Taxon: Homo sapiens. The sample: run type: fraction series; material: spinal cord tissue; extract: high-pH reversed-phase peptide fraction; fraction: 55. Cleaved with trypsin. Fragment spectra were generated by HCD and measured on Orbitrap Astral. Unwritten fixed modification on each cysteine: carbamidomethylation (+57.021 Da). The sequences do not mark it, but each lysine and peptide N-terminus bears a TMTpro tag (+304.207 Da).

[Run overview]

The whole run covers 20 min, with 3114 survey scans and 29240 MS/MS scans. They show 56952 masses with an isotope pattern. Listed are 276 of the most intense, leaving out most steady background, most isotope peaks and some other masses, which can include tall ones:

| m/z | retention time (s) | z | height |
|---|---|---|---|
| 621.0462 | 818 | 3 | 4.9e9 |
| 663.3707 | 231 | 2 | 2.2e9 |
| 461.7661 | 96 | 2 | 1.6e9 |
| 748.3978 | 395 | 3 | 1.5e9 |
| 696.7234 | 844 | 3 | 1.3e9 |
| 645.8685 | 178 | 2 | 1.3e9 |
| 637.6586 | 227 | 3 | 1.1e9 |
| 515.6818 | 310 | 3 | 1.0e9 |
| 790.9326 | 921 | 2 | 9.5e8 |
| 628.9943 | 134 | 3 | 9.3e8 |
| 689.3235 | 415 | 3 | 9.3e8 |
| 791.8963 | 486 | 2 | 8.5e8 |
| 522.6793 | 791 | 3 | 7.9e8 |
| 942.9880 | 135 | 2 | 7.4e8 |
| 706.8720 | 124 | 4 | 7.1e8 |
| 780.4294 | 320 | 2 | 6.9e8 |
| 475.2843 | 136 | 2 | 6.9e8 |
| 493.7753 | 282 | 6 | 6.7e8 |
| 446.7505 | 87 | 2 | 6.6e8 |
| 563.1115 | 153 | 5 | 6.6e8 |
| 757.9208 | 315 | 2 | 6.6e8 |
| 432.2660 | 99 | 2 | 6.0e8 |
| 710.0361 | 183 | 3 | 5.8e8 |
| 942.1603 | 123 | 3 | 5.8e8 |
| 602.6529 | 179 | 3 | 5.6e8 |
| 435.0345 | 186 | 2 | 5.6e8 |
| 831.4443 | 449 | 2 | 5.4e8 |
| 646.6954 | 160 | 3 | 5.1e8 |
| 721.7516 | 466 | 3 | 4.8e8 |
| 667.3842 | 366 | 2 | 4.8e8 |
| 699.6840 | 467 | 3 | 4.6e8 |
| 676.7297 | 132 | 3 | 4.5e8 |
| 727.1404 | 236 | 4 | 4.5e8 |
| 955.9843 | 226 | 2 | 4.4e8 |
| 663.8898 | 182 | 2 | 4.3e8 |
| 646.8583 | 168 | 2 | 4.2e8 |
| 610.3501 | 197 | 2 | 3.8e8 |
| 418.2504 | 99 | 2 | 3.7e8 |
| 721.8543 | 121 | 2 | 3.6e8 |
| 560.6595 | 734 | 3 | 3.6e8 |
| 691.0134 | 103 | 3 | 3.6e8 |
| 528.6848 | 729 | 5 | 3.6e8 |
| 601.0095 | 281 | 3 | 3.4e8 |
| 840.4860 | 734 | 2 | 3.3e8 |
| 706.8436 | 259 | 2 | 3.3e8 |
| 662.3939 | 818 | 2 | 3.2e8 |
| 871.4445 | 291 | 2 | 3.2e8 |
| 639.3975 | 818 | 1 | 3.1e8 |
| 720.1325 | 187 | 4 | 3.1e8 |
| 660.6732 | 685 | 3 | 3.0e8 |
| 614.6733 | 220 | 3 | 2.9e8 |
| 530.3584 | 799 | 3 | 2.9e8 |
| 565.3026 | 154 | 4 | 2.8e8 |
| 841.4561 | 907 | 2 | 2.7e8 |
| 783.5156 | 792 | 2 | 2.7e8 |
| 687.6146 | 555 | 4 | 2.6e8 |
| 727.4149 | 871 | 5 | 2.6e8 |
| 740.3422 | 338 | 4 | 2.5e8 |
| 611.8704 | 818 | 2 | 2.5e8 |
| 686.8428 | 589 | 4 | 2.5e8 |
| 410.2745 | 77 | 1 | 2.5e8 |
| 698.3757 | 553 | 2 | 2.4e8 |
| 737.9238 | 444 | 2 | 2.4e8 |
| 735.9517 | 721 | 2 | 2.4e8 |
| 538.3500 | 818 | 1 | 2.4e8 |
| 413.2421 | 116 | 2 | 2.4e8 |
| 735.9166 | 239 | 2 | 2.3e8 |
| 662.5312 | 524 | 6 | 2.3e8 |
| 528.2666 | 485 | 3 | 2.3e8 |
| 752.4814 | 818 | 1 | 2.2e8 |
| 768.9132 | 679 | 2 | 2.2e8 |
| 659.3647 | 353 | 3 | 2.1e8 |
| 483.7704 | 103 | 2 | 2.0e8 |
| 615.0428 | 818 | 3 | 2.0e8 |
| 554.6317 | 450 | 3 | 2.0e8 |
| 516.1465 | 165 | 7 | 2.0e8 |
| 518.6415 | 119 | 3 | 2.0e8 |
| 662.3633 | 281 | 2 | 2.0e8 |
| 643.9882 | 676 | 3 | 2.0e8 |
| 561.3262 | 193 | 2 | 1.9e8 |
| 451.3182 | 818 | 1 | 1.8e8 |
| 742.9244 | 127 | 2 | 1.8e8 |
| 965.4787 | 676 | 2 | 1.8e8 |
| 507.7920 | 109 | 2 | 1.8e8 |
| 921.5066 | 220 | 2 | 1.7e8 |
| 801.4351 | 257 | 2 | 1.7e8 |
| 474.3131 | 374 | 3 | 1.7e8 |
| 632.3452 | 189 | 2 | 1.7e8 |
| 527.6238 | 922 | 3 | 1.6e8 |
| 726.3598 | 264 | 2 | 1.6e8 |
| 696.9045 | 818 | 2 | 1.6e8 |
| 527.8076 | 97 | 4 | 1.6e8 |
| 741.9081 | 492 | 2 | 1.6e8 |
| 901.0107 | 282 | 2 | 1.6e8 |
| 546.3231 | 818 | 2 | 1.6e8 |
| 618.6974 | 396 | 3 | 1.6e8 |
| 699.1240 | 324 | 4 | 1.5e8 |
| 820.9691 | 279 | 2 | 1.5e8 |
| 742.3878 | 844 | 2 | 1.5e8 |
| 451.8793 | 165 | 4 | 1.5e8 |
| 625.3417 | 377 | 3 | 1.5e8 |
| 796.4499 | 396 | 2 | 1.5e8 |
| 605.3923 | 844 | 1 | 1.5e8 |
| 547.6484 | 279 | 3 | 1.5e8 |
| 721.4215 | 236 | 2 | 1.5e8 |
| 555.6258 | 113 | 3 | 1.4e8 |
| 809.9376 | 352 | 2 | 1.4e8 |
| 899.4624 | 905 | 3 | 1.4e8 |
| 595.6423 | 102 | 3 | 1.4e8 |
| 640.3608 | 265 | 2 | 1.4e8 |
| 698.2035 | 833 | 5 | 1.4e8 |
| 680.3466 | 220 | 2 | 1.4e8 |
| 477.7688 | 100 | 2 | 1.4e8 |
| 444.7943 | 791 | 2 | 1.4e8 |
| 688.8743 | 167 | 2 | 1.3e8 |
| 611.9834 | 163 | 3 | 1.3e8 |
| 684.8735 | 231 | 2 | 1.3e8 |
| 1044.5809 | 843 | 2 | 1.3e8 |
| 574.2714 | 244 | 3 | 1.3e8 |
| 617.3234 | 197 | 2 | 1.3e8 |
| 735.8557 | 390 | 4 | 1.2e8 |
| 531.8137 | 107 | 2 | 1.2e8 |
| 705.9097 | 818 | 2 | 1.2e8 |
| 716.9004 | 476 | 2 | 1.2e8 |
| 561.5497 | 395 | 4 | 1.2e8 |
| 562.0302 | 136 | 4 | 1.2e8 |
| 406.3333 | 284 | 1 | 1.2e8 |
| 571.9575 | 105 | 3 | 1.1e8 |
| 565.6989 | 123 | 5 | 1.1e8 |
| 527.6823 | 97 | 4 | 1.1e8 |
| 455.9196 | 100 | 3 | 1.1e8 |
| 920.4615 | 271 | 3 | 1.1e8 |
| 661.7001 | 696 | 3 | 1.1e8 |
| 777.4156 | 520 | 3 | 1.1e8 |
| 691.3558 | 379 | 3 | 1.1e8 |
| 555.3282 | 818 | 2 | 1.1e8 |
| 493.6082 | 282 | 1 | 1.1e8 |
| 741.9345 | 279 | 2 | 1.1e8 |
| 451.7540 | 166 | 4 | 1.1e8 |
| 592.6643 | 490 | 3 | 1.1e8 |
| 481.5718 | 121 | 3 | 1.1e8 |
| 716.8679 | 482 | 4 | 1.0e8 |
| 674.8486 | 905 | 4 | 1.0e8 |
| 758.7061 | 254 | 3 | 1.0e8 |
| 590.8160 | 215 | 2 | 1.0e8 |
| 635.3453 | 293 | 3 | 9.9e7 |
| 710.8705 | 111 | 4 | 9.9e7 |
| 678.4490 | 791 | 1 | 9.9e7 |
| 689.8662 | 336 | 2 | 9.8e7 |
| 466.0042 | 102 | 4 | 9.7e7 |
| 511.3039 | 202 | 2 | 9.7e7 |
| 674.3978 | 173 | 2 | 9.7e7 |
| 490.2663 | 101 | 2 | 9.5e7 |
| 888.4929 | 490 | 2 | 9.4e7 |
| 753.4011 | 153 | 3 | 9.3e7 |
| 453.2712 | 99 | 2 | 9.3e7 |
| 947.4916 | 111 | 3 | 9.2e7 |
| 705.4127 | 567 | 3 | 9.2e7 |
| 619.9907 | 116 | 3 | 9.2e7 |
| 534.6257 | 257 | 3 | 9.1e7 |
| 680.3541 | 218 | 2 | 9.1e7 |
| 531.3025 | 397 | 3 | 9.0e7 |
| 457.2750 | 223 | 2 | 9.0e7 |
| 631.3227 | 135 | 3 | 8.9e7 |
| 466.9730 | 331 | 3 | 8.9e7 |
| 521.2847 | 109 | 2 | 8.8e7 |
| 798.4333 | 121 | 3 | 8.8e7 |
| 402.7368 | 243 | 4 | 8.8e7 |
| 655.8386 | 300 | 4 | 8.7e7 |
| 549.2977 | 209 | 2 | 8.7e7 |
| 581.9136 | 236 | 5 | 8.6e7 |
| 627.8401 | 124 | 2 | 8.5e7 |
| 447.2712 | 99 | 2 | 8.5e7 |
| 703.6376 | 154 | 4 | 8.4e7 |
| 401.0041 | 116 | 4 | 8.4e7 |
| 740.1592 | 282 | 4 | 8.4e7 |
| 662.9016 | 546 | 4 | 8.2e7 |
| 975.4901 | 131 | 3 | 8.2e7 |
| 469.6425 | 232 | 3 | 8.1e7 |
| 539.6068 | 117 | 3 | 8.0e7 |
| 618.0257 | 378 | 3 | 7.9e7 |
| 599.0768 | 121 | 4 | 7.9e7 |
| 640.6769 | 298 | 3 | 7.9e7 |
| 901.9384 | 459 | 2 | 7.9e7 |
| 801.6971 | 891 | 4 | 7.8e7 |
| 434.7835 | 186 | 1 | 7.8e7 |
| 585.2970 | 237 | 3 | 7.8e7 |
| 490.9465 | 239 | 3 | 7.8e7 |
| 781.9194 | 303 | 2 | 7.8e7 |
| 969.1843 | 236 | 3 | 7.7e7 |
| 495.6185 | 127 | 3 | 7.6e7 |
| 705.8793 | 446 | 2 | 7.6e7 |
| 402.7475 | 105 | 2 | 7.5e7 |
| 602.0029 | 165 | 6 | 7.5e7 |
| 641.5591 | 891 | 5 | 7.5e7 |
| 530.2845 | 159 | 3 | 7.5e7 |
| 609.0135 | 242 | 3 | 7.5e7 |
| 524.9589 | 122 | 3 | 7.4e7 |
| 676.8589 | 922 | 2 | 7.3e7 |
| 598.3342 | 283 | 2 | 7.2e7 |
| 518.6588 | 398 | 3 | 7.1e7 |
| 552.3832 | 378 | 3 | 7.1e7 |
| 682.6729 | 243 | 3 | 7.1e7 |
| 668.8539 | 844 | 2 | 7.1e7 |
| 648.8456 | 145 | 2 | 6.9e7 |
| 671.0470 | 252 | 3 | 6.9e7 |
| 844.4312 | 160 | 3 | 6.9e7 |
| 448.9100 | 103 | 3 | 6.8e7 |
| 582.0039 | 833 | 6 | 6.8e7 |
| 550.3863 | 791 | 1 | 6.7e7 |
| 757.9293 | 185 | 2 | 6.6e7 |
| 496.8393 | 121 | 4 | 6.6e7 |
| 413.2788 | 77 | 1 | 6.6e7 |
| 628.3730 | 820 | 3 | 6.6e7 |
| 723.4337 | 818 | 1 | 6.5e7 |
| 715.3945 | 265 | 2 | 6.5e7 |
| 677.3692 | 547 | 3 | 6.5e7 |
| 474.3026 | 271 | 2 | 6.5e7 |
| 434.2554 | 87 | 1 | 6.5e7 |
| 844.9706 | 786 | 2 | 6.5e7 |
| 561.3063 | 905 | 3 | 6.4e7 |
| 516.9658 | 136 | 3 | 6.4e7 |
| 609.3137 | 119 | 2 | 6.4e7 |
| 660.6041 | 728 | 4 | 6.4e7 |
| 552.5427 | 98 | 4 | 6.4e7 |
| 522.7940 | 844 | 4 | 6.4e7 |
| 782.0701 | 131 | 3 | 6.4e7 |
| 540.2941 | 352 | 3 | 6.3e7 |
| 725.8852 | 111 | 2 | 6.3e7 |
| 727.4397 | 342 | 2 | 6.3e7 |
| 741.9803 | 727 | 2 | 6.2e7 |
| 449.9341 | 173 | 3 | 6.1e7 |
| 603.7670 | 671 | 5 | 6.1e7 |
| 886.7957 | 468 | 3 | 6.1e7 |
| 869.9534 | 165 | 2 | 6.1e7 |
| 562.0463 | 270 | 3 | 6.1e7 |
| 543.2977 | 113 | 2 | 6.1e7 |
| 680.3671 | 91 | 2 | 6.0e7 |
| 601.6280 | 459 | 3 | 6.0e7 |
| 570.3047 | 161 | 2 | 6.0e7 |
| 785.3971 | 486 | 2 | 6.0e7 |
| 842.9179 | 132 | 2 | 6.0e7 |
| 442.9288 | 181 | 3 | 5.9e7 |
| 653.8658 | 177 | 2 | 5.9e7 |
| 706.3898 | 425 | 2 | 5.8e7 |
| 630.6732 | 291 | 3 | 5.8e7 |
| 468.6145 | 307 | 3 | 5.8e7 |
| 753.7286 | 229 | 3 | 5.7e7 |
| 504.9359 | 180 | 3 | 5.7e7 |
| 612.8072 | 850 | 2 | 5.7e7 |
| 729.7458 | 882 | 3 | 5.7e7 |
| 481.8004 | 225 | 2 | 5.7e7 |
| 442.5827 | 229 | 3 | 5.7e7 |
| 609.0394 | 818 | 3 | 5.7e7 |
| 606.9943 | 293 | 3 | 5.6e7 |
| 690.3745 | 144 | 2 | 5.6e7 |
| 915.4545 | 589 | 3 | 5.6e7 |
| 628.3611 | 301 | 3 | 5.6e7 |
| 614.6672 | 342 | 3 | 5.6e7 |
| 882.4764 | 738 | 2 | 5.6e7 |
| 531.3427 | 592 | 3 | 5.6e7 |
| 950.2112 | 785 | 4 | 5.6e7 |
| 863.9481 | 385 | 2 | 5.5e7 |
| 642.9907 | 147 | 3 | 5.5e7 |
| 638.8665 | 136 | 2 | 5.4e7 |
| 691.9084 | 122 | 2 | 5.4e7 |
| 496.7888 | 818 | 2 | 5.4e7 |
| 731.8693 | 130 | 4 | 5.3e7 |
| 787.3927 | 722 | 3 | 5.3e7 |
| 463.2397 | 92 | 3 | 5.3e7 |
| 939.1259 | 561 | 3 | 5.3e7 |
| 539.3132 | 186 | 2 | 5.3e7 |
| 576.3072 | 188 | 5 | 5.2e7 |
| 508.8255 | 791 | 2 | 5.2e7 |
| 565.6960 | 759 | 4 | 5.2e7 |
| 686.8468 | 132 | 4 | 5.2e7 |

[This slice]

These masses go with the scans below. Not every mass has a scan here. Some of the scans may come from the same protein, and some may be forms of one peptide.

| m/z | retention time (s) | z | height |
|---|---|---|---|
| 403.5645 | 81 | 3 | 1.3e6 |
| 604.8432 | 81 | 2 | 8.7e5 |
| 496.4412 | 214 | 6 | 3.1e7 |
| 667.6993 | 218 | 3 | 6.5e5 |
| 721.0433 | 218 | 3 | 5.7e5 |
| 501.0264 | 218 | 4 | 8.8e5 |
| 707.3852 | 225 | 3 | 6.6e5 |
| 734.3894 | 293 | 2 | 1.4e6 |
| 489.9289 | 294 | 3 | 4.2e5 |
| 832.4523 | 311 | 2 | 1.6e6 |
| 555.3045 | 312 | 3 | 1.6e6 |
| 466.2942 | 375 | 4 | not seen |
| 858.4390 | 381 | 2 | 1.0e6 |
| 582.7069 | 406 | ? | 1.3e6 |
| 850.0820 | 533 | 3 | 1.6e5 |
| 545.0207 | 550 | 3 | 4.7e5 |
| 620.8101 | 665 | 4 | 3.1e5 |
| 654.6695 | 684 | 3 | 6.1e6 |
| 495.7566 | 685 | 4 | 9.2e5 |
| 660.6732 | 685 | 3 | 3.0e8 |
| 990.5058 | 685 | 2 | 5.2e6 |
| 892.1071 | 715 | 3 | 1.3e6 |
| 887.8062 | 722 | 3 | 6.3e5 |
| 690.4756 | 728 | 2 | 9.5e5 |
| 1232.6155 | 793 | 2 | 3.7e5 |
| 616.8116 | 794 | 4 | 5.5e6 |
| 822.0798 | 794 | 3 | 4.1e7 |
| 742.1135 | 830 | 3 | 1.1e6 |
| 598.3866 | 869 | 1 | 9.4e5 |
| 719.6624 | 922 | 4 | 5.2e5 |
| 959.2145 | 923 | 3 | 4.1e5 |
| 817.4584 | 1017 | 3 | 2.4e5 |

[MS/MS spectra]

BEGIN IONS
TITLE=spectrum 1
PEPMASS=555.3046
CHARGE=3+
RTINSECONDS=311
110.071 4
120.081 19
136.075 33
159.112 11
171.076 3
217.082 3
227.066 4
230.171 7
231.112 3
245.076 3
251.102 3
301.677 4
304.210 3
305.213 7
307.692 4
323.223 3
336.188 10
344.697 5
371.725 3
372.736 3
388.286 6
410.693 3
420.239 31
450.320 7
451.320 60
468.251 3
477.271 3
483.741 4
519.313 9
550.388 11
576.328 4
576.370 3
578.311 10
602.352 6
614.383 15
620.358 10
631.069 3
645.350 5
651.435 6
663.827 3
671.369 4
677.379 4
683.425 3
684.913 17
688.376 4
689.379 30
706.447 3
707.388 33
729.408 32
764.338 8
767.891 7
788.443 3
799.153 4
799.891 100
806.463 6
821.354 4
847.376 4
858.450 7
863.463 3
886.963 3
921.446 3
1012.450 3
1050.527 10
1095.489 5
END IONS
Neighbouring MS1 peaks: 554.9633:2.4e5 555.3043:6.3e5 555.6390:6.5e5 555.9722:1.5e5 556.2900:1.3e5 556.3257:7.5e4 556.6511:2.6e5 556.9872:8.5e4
Fragment assignments:
y1 +K 451.320
y2 +Y 614.383
y2^2+ 307.692
y3 +D 729.408
y4 +E 858.450
b1 +D 420.239
b2 +V 519.313
b3 +T 620.358
b4 +S 707.388
b5 +V 806.463
b7 +ED 1050.527
b3-H2O 602.352
b4-H2O 689.379
b5-H2O 788.443
internal ED-CO 217.082
internal ED-H2O 227.066
internal ED 245.076
immonium Y 136.075
cleaved tag 305.213
Peptide call: DVTSVEDYK (prob. 0.99)

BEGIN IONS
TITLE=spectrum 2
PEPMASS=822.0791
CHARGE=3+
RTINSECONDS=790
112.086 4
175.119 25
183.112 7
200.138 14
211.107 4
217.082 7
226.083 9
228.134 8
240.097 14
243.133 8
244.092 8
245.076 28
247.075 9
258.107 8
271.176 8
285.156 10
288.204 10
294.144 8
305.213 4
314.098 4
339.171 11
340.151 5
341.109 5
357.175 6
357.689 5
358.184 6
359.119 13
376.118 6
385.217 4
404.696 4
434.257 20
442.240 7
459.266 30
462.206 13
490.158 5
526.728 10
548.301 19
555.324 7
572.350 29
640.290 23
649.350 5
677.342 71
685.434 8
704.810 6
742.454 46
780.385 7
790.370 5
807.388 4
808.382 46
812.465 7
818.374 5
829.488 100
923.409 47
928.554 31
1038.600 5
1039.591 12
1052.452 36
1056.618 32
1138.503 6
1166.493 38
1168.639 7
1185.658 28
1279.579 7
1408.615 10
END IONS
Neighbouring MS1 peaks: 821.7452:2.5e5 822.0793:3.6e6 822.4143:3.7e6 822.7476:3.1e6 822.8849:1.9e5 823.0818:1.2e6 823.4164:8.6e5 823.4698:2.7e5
Fragment assignments:
y1 +R 175.119
y2 +L 288.204
y4 +GN 459.266
y5 +I 572.350
y6 +I 685.434
y7 +G 742.454
y8 +S 829.488
y9 +V 928.554
y10 +Q 1056.618
y11 +E 1185.658
b1 +E 434.257
b2 +N 548.301
b3 +E 677.342
b4 +M 808.382
b5 +D 923.409
b6 +E 1052.452
b7 +N 1166.493
b8 +L 1279.579
b9 +E 1408.615
y2-NH3 271.176
y3-NH3 385.217
y4-NH3 442.240
y5-NH3 555.324
y8-NH3 812.465
y10-H2O 1038.600
y10-NH3 1039.591
y11-NH3 1168.639
b4-H2O 790.370
a3 649.350
a4 780.385
a7 1138.503
internal NL-CO 200.138
internal DE-CO 217.082
internal NE-H2O 226.083
internal NL 228.134
internal EQ-H2O 240.097
internal LE 243.133
internal NE 244.092
internal DE 245.076
internal MD 247.075
internal EQ 258.107
internal IGN 285.156
internal DEN-H2O 341.109
internal ENL 357.175
internal DEN 359.119
internal EMD 376.118
internal NEMD 490.158
immonium R-NH3 112.086
cleaved tag 305.213
Peptide call: ENEMDENLEQVSGIIGNLR (prob. 0.99)

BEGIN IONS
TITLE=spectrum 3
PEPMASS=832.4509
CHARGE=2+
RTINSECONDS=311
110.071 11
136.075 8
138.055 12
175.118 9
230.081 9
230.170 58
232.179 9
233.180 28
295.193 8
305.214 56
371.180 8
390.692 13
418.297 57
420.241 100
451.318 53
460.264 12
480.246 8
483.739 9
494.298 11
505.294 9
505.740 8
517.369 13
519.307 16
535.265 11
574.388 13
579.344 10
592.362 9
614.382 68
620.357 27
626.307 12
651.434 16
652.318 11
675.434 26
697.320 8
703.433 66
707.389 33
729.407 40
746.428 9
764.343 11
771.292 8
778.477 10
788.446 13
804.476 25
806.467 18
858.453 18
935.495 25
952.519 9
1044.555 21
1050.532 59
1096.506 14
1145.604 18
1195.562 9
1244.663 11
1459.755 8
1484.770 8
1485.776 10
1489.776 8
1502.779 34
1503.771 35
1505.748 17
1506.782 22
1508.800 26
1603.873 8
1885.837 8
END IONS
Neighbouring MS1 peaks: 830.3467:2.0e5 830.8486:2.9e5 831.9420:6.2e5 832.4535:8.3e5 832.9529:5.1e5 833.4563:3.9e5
The same neutral mass as scan 1, in a different charge state and at about the same time. The peaks in common include that scan's b3, b4, b5, b7, y1, y2, y3 and y4.
Fragment assignments:
y1 +K 451.318
y2 +Y 614.382
y3 +D 729.407
y4 +E 858.453
y6 +SV 1044.555
y7 +T 1145.604
y8 +V 1244.663
b1 +D 420.241
b2 +V 519.307
b3 +T 620.357
b4 +S 707.389
b5 +V 806.467
b6 +E 935.495
b7 +D 1050.532
b5-H2O 788.446
b8-H2O 1195.562
a3 592.362
immonium Y 136.075
cleaved tag 305.214
Peptide call: DVTSVEDYK (prob. 0.99)

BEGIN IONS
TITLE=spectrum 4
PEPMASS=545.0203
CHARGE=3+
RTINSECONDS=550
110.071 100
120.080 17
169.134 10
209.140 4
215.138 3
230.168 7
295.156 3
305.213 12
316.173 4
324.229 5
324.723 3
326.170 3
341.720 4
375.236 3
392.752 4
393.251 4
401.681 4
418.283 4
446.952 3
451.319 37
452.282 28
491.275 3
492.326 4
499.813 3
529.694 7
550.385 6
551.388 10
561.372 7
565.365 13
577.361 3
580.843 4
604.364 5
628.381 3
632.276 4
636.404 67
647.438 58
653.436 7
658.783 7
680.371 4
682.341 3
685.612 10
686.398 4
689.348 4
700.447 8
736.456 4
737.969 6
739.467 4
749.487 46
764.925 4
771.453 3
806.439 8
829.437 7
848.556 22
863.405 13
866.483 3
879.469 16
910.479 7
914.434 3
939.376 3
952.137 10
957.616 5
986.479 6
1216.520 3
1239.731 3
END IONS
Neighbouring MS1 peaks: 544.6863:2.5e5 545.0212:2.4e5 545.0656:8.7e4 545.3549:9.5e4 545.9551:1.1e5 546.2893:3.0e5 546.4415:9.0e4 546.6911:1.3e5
Fragment assignments:
y1 +K 451.319
y2 +V 550.385
y3 +P 647.438
y4^2+ +H 392.752
b1 +F 452.282
b2 +L 565.365
b3 +A 636.404
b4 +I 749.487
b5 +V 848.556
immonium H 110.071
immonium F 120.080
cleaved tag 305.213
y4^2+ iso1 393.251
y2 iso1 551.388
Peptide call: FLAIVHPVK with an M+1 precursor (prob. 0.99)

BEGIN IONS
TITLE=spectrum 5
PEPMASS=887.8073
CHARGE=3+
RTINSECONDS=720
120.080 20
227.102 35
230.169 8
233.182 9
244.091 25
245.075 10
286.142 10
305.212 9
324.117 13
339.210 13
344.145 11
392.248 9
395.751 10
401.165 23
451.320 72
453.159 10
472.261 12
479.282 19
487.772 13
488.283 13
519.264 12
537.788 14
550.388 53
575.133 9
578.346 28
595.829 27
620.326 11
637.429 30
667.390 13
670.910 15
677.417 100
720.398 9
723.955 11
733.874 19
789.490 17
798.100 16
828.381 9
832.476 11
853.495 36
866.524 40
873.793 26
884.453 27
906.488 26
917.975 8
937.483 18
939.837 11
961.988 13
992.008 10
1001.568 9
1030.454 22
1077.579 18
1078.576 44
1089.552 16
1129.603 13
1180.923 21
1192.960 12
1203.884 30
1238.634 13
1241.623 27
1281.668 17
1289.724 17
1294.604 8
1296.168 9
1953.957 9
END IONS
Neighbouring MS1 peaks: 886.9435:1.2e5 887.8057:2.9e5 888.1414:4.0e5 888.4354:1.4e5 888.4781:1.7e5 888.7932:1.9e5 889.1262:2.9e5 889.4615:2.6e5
Fragment assignments:
y1 +K 451.320
y2 +V 550.388
y3 +S 637.429
y5 +SE 853.495
y7 +EF 1129.603
b1 +S 392.248
b2 +S 479.282
b3 +V 578.346
b4 +V 677.417
b8 1077.579
b10 +LV 1289.724
internal DGL 286.142
internal LDD 344.145
internal LDDG 401.165
immonium F 120.080
cleaved tag 305.212
Peptide call: SSVVLDDGLVQDEFSESVK (prob. 0.99)

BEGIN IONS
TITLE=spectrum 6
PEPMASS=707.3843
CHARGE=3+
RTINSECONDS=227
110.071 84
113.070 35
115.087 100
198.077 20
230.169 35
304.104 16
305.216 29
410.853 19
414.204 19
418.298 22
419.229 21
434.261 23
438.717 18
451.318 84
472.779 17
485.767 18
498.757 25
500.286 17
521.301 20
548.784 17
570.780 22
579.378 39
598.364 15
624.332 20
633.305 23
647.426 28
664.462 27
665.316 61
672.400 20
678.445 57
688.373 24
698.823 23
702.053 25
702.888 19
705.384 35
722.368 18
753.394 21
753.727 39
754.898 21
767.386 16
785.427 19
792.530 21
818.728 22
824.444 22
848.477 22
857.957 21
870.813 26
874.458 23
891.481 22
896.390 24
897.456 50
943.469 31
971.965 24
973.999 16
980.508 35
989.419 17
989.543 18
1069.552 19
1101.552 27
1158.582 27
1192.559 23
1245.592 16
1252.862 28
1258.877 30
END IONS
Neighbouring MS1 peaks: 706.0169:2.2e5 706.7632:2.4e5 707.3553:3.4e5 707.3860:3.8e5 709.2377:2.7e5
Fragment assignments:
y1 +K 451.318
y2 +Q 579.378
y3 +V 678.445
b1 +E 434.261
b4 +SPS 705.384
b6 +SV 891.481
b9 +ADD 1192.559
b10^2+ +H 665.316
immonium H 110.071
cleaved tag 305.216
Peptide call: ESPSSVADDHLVQK (prob. 0.99)

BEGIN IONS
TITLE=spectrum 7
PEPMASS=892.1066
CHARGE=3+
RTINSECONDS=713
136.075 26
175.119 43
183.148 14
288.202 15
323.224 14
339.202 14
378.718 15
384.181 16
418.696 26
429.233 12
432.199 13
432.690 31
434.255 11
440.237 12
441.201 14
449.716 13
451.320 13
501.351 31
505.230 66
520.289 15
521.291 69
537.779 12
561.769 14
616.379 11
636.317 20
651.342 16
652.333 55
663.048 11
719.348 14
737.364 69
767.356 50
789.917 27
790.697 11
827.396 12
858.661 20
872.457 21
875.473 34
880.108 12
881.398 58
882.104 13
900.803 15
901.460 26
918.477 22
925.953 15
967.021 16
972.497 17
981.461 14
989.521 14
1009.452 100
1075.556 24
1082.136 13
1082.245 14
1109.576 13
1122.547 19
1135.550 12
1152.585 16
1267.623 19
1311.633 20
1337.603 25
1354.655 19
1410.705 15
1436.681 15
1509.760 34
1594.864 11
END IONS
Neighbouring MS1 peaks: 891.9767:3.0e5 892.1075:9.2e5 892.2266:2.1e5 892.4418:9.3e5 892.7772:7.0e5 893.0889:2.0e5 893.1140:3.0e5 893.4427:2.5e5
Fragment assignments:
y1 +R 175.119
y2 +L 288.202
y7 918.477
y8 +A 989.521
y9 +Y 1152.585
y10 +D 1267.623
y11 +S 1354.655
b2 +TD 521.291
b3 +M 652.333
b4 +D 767.356
b5 +N 881.398
b6 +Q 1009.452
b7 +I 1122.547
y7-NH3 901.460
y8-NH3 972.497
y9-NH3 1135.550
y11-NH3 1337.603
y12-NH3 1436.681
a6 981.461
immonium Y 136.075
Peptide call: TDMDNQIVVSDYAQMDR(+0.98)VLR (prob. 0.90)

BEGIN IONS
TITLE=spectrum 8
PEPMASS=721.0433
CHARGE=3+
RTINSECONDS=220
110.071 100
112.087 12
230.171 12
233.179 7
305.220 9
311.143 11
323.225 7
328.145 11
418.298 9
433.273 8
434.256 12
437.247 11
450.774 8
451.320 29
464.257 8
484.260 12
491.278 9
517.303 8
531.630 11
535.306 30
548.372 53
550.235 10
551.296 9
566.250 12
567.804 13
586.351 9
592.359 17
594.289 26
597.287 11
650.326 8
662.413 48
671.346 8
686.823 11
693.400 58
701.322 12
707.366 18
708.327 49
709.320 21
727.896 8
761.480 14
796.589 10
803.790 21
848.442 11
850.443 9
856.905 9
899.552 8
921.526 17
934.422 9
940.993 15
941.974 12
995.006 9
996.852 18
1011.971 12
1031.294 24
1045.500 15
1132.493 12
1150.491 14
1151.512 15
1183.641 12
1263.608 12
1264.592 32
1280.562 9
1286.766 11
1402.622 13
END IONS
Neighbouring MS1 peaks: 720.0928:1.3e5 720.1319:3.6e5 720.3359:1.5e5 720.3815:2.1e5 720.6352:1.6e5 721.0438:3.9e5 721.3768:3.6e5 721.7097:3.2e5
Fragment assignments:
y1 +K 451.320
y2 +P 548.372
y3 +N 662.413
y4 +V 761.480
b2 +CE 594.289
b3 +N 708.327
b5 +PE 934.422
b7 +TD 1150.491
b7-H2O 1132.493
a1 437.247
internal LHVN 464.257
immonium H 110.071
Peptide call: CENPETDLHVNPK (prob. 0.98)

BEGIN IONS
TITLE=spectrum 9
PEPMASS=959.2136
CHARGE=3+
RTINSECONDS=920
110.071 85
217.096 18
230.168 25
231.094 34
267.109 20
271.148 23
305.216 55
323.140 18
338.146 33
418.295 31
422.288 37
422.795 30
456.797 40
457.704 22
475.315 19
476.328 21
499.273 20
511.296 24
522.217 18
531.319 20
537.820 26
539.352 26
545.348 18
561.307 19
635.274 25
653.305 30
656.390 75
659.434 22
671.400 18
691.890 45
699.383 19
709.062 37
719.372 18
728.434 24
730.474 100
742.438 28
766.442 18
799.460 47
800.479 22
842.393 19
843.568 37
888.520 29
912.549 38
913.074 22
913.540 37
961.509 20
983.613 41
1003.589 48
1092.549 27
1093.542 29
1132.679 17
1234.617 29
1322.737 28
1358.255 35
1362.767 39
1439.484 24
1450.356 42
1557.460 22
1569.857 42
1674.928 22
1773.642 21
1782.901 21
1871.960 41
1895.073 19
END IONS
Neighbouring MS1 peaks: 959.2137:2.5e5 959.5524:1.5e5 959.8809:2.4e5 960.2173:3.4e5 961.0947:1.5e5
Fragment assignments:
y4 742.438
y5 +G 799.460
y6 +I 912.549
y10 1362.767
b2 +GL 475.315
b4 +IA 659.434
b5 +A 730.474
b6 +I 843.568
b7 +C 1003.589
internal AHE 338.146
immonium H 110.071
cleaved tag 305.216
Peptide call: GLIAAICAGPTALLAHEIGFGSK (prob. 0.90)

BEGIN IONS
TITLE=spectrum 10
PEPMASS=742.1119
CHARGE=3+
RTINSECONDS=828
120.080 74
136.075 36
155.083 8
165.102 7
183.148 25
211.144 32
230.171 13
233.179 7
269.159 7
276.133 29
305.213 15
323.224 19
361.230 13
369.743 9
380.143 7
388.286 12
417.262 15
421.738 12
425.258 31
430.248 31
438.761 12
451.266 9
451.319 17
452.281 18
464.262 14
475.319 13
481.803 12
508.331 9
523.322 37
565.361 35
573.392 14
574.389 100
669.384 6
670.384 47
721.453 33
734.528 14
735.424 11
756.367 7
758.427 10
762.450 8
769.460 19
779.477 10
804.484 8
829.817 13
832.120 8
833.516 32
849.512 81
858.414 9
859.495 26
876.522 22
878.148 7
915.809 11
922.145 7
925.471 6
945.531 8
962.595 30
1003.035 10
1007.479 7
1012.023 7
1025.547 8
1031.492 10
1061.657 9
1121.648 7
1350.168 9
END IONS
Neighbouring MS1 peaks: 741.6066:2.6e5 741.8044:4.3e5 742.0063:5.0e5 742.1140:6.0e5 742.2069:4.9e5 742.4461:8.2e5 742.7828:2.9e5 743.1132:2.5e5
Fragment assignments:
y1 +K 451.319
y2 +N 565.361
y4 +GR(+0.98) 779.477
y5 +P 876.522
y5^2+ 438.761
b2 +VA 475.319
b3 +V 574.389
b4 +F 721.453
b5 +Q 849.512
b6 +L 962.595
b7 +V 1061.657
y4-NH3 762.450
y5-NH3 859.495
y5-NH3^2+ 430.248
internal LP-CO 183.148
internal LP 211.144
internal FQ 276.133
immonium F 120.080
cleaved tag 305.213
Peptide call: VAVFQLVSSLPGR(+0.98)NK (prob. 0.90)

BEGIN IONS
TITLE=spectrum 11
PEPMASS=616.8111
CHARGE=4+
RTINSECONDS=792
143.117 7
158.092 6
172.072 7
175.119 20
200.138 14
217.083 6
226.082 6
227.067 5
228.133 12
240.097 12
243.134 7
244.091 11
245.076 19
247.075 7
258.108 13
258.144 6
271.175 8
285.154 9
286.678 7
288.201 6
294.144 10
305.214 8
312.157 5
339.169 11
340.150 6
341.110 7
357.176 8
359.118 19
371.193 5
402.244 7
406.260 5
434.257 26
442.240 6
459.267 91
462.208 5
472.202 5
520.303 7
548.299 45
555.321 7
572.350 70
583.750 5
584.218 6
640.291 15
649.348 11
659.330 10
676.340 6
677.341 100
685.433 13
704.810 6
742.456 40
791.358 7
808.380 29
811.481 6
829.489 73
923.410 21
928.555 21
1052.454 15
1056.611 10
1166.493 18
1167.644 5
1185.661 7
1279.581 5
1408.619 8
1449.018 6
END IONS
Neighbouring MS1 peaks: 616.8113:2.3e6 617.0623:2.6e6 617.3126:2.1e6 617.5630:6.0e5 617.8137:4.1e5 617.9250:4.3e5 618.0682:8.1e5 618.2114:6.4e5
Same neutral mass as scan 2, at another charge and at about the same time. Recurring here: that scan's y4, y5, y6, y7, y8, y9, y10 and y11.
Fragment assignments:
y1 +R 175.119
y2 +L 288.201
y3 +N 402.244
y4 +G 459.267
y5 +I 572.350
y5^2+ 286.678
y6 +I 685.433
y7 +G 742.456
y8 +S 829.489
y9 +V 928.555
y10 +Q 1056.611
y11 +E 1185.661
b1 +E 434.257
b2 +N 548.299
b3 +E 677.341
b4 +M 808.380
b5 +D 923.410
b6 +E 1052.454
b7 +N 1166.493
b8 +L 1279.581
b9 +E 1408.619
y1-NH3 158.092
y2-NH3 271.175
y4-NH3 442.240
y5-NH3 555.321
y8-H2O 811.481
y11-H2O 1167.644
b3-H2O 659.330
b4-NH3 791.358
a1 406.260
a2 520.303
a3 649.348
internal GN 172.072
internal NL-CO 200.138
internal DE-CO 217.083
internal NE-H2O 226.082
internal DE-H2O 227.067
internal NL 228.133
internal EQ-H2O 240.097
internal LE 243.134
internal NE 244.091
internal DE 245.076
internal MD 247.075
internal EQ 258.108
internal SGI 258.144
internal IGN 285.154
internal DEN-H2O 341.110
internal ENL 357.176
internal DEN 359.118
internal LEQ 371.193
internal DENL 472.202
cleaved tag 305.214
Peptide call: ENEMDENLEQVSGIIGNLR (prob. 0.99)

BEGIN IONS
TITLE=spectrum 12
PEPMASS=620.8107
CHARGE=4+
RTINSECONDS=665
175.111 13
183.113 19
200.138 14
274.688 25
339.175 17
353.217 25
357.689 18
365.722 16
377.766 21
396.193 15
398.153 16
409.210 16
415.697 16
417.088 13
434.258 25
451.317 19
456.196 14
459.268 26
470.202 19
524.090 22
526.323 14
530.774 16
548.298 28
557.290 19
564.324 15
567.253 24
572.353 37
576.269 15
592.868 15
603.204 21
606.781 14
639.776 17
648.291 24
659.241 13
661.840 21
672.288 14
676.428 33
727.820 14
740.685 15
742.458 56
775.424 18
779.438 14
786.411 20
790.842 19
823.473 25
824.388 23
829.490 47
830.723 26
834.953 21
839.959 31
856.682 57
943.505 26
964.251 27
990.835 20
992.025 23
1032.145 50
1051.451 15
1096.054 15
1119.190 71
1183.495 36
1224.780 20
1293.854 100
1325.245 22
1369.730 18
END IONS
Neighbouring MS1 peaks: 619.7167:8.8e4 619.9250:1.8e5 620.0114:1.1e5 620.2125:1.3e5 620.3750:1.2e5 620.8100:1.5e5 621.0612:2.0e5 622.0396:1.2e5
Relative to scan 2, the neutral mass is about 16.00 Da heavier. Shared peaks include scan 2's b1, b2, y4, y5, y7 and y8.
Fragment assignments:
y4 459.268
y5 +I 572.353
y7 +GI 742.458
y8 +S 829.490
b1 +E 434.258
b2 +N 548.298
Peptide call: ENEM(+15.99)DENLEQVSGIIGNLR (prob. 0.90)

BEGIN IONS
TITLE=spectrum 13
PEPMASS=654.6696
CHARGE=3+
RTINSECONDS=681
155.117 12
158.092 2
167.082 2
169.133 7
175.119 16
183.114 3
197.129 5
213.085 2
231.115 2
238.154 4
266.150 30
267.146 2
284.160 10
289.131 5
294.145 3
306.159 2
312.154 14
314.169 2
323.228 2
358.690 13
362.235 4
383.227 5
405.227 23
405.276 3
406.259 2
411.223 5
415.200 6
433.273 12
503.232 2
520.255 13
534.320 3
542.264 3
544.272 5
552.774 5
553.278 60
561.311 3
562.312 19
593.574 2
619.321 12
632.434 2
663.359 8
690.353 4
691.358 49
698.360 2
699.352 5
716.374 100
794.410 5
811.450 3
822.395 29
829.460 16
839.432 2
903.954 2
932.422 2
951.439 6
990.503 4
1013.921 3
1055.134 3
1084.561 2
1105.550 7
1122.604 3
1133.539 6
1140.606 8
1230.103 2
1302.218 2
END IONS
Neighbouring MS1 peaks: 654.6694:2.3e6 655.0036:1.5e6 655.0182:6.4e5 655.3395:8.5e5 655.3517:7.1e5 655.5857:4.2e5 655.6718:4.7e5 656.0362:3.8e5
Fragment assignments:
y1 +R 175.119
y2 +M 306.159
y3 +V 405.227
y4 +D 520.255
y5 +V 619.321
y6 +P 716.374
y6^2+ 358.690
y7 +I 829.460
y10 +ET(-18.01)V 1140.606
b1 +G 362.235
b2 +A 433.273
b3 +E 562.312
b4 +E 691.358
b5 +M 822.395
b6 +E 951.439
b8 +T(-18.01)V 1133.539
y1-NH3 158.092
y2-NH3 289.131
y4-NH3 503.232
y6-H2O 698.360
y6-NH3 699.352
y7-H2O 811.450
y10-H2O 1122.604
a2 405.276
a3 534.320
a4 663.359
a8 1105.550
internal T(-18.01)V-CO 155.117
internal PV-CO 169.133
internal T(-18.01)V 183.114
internal PV 197.129
internal ET(-18.01) 213.085
internal VM 231.115
internal ET(-18.01)V-H2O 294.145
internal ET(-18.01)V 312.154
internal VDV 314.169
internal PVDV 411.223
internal PVDVM 542.264
Peptide call: GAEEMET(-18.01)VIPVDVMR (prob. 0.85)

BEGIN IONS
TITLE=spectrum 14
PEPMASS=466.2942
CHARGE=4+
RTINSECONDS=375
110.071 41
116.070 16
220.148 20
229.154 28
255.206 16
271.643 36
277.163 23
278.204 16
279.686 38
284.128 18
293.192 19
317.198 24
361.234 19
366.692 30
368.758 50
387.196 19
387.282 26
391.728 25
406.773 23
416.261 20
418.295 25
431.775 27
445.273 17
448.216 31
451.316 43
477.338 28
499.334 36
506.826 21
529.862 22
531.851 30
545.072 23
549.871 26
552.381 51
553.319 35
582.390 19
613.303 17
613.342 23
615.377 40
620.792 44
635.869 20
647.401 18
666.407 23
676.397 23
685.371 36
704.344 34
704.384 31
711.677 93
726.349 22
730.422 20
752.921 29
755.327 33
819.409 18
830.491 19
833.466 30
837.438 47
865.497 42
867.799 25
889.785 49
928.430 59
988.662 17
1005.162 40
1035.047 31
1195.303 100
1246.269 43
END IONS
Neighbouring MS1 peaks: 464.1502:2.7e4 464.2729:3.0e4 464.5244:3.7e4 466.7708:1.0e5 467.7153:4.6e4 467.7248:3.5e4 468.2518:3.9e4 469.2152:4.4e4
Fragment assignments:
y3 +QLR 416.261
y4 +H 553.319
y4^2+ 277.163
y5 +I 666.407
y7 +QA 865.497
b3^2+ +KFL 499.334
immonium H 110.071
Peptide call: KFLQAIHQLR (prob. 0.90)

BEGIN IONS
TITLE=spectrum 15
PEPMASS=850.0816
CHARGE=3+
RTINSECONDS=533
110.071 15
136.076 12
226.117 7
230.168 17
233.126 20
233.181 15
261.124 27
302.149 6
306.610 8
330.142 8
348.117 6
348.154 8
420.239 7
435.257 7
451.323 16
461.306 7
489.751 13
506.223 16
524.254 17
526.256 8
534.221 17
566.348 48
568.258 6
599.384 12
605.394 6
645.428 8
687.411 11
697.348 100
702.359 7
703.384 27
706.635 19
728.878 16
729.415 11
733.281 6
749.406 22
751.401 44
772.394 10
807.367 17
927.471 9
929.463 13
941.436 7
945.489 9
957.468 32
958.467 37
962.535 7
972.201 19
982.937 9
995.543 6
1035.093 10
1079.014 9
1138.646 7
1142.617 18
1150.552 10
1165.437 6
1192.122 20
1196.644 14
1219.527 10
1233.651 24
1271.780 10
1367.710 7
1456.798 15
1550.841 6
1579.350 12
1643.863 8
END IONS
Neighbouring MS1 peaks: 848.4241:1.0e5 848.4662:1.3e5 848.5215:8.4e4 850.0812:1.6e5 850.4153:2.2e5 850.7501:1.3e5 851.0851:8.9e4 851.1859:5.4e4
Fragment assignments:
y1 +K 451.323
y2 +D 566.348
y3 +Y 729.415
y5 +N(+0.98)T 945.489
b1 +D 420.239
b3 +YN 697.348
b5 +PY 957.468
y5-H2O 927.471
internal PYS 348.154
internal PYSDA 534.221
immonium Y 136.076
b5 iso1 958.467
Peptide call: DYNPYPYSDAIN(+0.98)TYDK (prob. 0.85)

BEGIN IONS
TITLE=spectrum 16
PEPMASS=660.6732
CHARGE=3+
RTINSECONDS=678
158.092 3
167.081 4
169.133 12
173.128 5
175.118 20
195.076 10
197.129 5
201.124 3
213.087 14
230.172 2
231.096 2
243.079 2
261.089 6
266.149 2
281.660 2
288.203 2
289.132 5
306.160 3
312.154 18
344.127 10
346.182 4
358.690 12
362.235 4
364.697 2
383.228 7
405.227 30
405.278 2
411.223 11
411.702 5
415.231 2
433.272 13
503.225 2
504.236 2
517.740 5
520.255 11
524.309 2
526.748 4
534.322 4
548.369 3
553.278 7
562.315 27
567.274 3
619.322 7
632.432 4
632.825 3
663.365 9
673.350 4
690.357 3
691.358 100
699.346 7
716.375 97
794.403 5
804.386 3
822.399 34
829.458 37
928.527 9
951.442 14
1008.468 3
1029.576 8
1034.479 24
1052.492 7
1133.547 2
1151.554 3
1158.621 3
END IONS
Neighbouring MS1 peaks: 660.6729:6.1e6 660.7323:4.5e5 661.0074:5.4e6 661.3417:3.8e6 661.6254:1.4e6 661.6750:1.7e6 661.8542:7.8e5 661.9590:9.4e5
Against scan 13, this peptide measures about 18.01 Da heavier. Shared peaks include scan 13's y1, y2, y3, y4, y5, y6, y6^2+ and y7. Shifted by that mass: that scan's b8 to 1151.554, y10 to 1158.621.
Fragment assignments:
y1 +R 175.118
y2 +M 306.160
y3 +V 405.227
y4 +D 520.255
y5 +V 619.322
y6 +P 716.375
y6^2+ 358.690
y7 +I 829.458
y7^2+ 415.231
y8 +V 928.527
y9 +T 1029.576
y10 +E 1158.621
b1 +G 362.235
b2 +A 433.272
b3 +E 562.315
b4 +E 691.358
b5 +M 822.399
b6 +E 951.442
b7 +T 1052.492
b8 +V 1151.554
y1-NH3 158.092
y2-NH3 289.132
y4-NH3 503.225
y6-NH3 699.346
b4-H2O 673.350
b5-H2O 804.386
b7-H2O 1034.479
b8-H2O 1133.547
a2 405.278
a3 534.322
a4 663.365
a5 794.403
internal PV-CO 169.133
internal TV-CO 173.128
internal PV 197.129
internal TV 201.124
internal ET-H2O 213.087
internal ET 231.096
internal EM-H2O 243.079
internal EM 261.089
internal PVD 312.154
internal PVDV 411.223
Peptide call: GAEEMETVIPVDVMR (prob. 0.99)

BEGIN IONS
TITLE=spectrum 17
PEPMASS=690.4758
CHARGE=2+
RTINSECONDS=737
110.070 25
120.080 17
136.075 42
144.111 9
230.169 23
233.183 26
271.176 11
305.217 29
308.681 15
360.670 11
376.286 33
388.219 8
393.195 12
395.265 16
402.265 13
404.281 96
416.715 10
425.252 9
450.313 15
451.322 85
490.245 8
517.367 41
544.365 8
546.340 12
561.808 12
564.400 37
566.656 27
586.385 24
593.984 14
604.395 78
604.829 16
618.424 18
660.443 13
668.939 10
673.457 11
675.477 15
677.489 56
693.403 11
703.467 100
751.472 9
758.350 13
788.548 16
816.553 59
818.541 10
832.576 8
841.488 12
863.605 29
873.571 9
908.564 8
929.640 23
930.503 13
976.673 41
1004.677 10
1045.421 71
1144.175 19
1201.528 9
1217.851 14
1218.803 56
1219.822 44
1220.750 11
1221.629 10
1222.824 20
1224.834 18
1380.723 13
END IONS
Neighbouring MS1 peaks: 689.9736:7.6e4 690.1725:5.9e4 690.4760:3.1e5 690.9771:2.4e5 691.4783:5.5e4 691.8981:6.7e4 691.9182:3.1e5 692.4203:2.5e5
Fragment assignments:
y1 +K 451.322
y2 +I 564.400
y3 +L 677.489
y5 +SV 863.605
y6 +L 976.673
b1 +V 404.281
b2 +L 517.367
b3 +S 604.395
b4 +V 703.467
b5 +L 816.553
b6 +I 929.640
b3-H2O 586.385
a1 376.286
a4 675.477
cleaved tag 305.217
Peptide call: VLSVLIK (prob. 0.80); or VLSVIIK (prob. 0.10)
I/L variants: identical fragment masses.

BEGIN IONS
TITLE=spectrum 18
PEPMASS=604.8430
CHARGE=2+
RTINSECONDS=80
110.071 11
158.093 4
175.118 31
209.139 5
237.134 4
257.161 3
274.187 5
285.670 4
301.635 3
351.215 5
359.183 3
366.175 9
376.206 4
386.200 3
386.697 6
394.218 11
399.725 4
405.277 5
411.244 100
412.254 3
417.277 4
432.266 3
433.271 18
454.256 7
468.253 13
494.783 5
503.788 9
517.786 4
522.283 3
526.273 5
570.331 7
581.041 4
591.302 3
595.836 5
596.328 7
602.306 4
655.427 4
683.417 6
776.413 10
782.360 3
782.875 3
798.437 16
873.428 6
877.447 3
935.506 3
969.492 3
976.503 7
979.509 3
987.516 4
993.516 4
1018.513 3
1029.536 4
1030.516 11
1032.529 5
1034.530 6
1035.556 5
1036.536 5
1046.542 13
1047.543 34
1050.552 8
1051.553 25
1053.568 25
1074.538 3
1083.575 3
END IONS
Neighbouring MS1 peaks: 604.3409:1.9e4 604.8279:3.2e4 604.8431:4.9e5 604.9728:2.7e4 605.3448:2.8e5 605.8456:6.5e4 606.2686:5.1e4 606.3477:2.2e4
Fragment assignments:
y1 +R 175.118
y2 +V 274.187
y3 +H 411.244
y4 +D 526.273
y6 +HL 776.413
b1 +Q 433.271
b2 +H 570.331
b3 +L 683.417
b4 +D 798.437
b4^2+ 399.725
b5 +H 935.506
b5^2+ 468.253
b6^2+ +V 517.786
y1-NH3 158.093
y2-NH3 257.161
y3-NH3 394.218
a1 405.277
a3 655.427
prec-H2O^2+ 595.836
prec-NH3^2+ 596.328
internal HV-CO 209.139
internal HV 237.134
internal HLD 366.175
immonium H 110.071
Peptide call: QHLDHVR (prob. 0.99)

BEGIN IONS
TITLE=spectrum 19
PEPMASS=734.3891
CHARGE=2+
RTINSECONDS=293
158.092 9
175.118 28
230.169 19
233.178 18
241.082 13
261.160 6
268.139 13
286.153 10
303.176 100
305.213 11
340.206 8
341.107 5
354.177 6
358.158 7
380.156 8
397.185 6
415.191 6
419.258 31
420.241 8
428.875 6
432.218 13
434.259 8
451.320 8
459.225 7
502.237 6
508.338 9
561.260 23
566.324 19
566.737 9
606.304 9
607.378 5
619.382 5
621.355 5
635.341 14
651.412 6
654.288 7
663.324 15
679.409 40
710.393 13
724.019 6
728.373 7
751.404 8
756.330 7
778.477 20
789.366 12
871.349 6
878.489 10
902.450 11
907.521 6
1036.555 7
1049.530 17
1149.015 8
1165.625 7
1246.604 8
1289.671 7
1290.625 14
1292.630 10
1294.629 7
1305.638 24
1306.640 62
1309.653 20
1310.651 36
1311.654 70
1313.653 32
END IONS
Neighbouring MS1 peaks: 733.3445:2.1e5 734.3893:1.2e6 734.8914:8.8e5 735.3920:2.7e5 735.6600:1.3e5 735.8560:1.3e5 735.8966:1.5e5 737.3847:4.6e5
Fragment assignments:
y1 +R 175.118
y2 +Q 303.176
y3 +E 432.218
y4 +E 561.260
y6 +VE 789.366
y7 +L 902.450
y8 +F 1049.530
b1 +N 419.258
b2 +F 566.324
b3 +L 679.409
b4 +V 778.477
b5 +E 907.521
b6 +E 1036.555
b7 +E 1165.625
y1-NH3 158.092
y2-NH3 286.153
y3-NH3 415.191
a3 651.412
internal VEE 358.158
cleaved tag 305.213
Peptide call: NFLVEEEQR (prob. 0.99)

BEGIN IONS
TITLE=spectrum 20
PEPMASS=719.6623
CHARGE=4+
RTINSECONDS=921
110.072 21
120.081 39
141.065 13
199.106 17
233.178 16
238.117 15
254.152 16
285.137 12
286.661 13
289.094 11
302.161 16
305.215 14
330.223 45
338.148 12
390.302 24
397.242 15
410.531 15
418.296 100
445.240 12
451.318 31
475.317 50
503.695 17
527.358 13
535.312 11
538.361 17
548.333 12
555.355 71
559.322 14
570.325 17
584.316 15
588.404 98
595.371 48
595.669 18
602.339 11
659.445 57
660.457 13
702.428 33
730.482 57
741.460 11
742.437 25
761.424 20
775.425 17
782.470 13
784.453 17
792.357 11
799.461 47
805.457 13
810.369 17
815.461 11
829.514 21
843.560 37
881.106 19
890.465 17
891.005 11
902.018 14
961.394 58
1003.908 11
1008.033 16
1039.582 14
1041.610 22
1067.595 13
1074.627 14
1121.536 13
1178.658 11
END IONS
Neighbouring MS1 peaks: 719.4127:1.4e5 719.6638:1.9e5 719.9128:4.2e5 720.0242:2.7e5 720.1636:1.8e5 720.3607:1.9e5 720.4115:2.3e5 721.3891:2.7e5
Same neutral mass as scan 9, at another charge and at about the same time. Recurring here: scan 9's b2, b4, b5, b6, y4 and y5.
Fragment assignments:
y1 +K 451.318
y2 +S 538.361
y3 +G 595.371
y4 +F 742.437
y5 +G 799.461
y7 +EI 1041.610
y8 +H 1178.658
b2 +GL 475.317
b3 +I 588.404
b4 +A 659.445
b5 +A 730.482
b6 +I 843.560
b8 +CA 1074.627
b19^2+ 1067.595
y13-H2O^2+ 815.461
y17-H2O^2+ 1008.033
internal PT 199.106
internal CAG 289.094
immonium H 110.072
immonium F 120.081
cleaved tag 305.215
Peptide call: GLIAAICAGPTALLAHEIGFGSK (prob. 0.99)

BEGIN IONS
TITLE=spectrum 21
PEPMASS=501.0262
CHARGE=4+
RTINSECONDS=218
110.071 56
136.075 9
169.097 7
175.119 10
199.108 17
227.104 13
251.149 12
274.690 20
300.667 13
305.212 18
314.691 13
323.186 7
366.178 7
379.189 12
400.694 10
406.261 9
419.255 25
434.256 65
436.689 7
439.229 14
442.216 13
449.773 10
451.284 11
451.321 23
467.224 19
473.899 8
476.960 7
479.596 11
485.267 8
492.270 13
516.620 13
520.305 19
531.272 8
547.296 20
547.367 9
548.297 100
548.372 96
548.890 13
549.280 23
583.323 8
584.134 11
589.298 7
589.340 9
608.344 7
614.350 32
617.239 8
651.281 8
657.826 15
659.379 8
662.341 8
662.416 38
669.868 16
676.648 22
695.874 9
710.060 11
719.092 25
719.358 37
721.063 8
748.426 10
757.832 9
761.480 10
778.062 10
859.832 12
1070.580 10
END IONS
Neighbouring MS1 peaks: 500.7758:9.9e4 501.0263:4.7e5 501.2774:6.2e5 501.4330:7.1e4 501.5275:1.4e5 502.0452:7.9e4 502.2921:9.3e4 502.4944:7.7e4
Against scan 8, the neutral mass is about 160.03 Da lighter. The two peak together, so the shorter may have broken off the longer in the ion source. The peaks in common include that scan's y1, y2, y3 and y4. Shifted by that mass: that scan's b2 to 434.256 (b1 here), b3 to 548.297 (b2 here).
Fragment assignments:
y1 +K 451.321
y2 +P 548.372
y2^2+ 274.690
y3 +N 662.416
y4 +V 761.480
y5^2+ +H 449.773
y8^2+ +TDL 614.350
y10^3+ +PE 485.267
b1 +E 434.256
b2 +N 548.297
y9-H2O^2+ 669.868
b2-NH3 531.272
a1 406.261
a2 520.305
internal PE-CO 199.108
internal PE 227.104
internal LH 251.149
internal DLH 366.178
internal TDLH 467.224
immonium H 110.071
cleaved tag 305.212
Peptide call: ENPETDLHVNPK (prob. 0.99)

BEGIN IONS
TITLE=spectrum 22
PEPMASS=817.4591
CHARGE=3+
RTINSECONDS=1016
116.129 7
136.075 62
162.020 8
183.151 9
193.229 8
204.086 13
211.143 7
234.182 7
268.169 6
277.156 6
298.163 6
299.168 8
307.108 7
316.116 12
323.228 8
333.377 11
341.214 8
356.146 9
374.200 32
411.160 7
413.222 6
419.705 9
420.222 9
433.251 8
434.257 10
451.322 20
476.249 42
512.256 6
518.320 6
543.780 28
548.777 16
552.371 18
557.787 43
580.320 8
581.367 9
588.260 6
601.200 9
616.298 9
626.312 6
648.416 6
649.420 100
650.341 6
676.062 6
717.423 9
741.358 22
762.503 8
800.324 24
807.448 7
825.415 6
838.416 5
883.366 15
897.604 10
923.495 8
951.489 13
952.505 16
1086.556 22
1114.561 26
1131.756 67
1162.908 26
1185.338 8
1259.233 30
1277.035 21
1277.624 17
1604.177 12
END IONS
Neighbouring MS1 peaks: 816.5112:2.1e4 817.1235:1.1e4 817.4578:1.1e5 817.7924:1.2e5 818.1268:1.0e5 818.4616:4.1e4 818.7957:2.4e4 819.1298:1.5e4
Fragment assignments:
y1 +K 451.322
y2 +T 552.371
y3 +P 649.420
y4 +I 762.503
b1 +E 434.257
b3 +FC 741.358
b4 +P 838.416
b5 +L 951.489
b6 +Y 1114.561
b7 +Y 1277.624
a5 923.495
immonium Y 136.075
Peptide call: EFCPLYYLLNAIPTK (prob. 0.99)

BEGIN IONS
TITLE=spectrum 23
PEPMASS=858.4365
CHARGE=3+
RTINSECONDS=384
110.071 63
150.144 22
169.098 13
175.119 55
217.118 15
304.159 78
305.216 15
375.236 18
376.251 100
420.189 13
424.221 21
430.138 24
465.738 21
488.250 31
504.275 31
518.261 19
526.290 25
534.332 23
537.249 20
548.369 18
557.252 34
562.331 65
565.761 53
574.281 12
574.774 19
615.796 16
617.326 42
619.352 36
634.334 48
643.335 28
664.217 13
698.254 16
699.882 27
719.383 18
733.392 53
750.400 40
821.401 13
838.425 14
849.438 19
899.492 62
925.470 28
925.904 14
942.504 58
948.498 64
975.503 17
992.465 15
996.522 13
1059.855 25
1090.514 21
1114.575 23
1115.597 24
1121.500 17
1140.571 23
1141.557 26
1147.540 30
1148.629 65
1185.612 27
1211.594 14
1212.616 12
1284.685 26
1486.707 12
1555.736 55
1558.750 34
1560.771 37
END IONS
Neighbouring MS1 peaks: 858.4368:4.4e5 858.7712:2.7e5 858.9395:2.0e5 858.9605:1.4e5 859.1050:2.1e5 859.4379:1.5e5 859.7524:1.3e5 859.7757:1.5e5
Fragment assignments:
y1 +R 175.119
y2 +E 304.159
y4 +VD 518.261
y5 +V 617.326
y8 +PAR(+0.98) 942.504
b1 +A 376.251
b2 +W 562.331
b3 +G 619.352
b4 +N 733.392
b6 +NQ 975.503
b7 +D 1090.514
b8 +G 1147.540
y8-NH3 925.470
y10-NH3 1140.571
y11-NH3 1211.594
b12-NH3 1486.707
a2 534.332
cleaved tag 305.216
Peptide call: AWGNNQDGVVASQPAR(+0.98)VVDER (prob. 0.90)

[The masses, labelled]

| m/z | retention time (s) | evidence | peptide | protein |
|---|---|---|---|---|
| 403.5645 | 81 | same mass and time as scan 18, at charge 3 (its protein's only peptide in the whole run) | QHLDHVR | L3HYPDH (rests on one peptide) |
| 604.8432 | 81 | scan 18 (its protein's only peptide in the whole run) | QHLDHVR | L3HYPDH (rests on one peptide) |
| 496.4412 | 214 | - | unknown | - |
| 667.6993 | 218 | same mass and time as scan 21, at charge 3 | ENPETDLHVNPK | EIF5 |
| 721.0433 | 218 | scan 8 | CENPETDLHVNPK | EIF5 |
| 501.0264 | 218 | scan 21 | ENPETDLHVNPK | EIF5 |
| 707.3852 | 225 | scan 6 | ESPSSVADDHLVQK | BLTP1 |
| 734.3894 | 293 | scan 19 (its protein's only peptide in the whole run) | NFLVEEEQR | TRIM21 (rests on one peptide) |
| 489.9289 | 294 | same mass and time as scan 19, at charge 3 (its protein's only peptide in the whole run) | NFLVEEEQR | TRIM21 (rests on one peptide) |
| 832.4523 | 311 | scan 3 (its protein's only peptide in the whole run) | DVTSVEDYK | CCT5 (rests on one peptide) |
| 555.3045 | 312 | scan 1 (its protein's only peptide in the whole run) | DVTSVEDYK | CCT5 (rests on one peptide) |
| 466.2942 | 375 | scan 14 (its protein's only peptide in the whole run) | KFLQAIHQLR | KCNN2 (or a close relative) (rests on one peptide) |
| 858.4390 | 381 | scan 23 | AWGNNQDGVVASQPAR(+0.98)VVDER | SNAP25 |
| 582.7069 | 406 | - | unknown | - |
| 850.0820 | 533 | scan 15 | DYNPYPYSDAIN(+0.98)TYDK | CLASP1 |
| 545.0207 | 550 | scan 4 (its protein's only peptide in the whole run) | FLAIVHPVK with an M+1 precursor | GPR17 (rests on one peptide) |
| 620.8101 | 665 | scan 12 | ENEM(+15.99)DENLEQVSGIIGNLR | SNAP25 |
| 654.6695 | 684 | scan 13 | GAEEMET(-18.01)VIPVDVMR | PARK7 |
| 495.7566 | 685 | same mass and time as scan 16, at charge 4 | GAEEMETVIPVDVMR | PARK7 |
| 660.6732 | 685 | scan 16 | GAEEMETVIPVDVMR | PARK7 |
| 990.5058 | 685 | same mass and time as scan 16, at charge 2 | GAEEMETVIPVDVMR | PARK7 |
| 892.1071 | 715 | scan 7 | TDMDNQIVVSDYAQMDR(+0.98)VLR | CCT4 |
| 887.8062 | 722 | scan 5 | SSVVLDDGLVQDEFSESVK | LNPEP |
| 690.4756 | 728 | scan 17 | VLSVLIK (I or L uncertain) | BLTP1 (or a close relative) |
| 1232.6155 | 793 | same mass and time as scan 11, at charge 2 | ENEMDENLEQVSGIIGNLR | SNAP25 |
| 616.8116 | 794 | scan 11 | ENEMDENLEQVSGIIGNLR | SNAP25 |
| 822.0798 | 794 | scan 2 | ENEMDENLEQVSGIIGNLR | SNAP25 |
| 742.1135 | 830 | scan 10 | VAVFQLVSSLPGR(+0.98)NK | TECPR2 |
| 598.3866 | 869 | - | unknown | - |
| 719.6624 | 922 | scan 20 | GLIAAICAGPTALLAHEIGFGSK | PARK7 |
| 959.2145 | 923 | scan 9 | GLIAAICAGPTALLAHEIGFGSK | PARK7 |
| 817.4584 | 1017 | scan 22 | EFCPLYYLLNAIPTK | TECPR2 |

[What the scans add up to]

- Scans 2, 11, 12 and 23: 2 peptides of Synaptosomal-associated protein 25 (SNAP25, P60880). These scans cover residues 104-124 and 143-161 of its 206 residues.
- Scans 6 and 17: 2 peptides of Bridge-like lipid transfer protein family member 1 (BLTP1, Q2LD37). These scans cover residues 1251-1264 and 4979-4985 of its 5005 residues. 1 of the peptides could also come from a close relative.
- Scans 8 and 21: 2 peptides of Eukaryotic translation initiation factor 5 (EIF5, P55010). These scans cover residues 102-114 of its 431 residues.
- Scans 9, 13, 16 and 20: 2 peptides of Parkinson disease protein 7 (PARK7, Q99497). These scans cover residues 13-27 and 100-122 of its 189 residues.
- Scans 10 and 22: 2 peptides of Tectonin beta-propeller repeat-containing protein 2 (TECPR2, O15040). These scans cover residues 12-26 and 101-115 of its 1411 residues.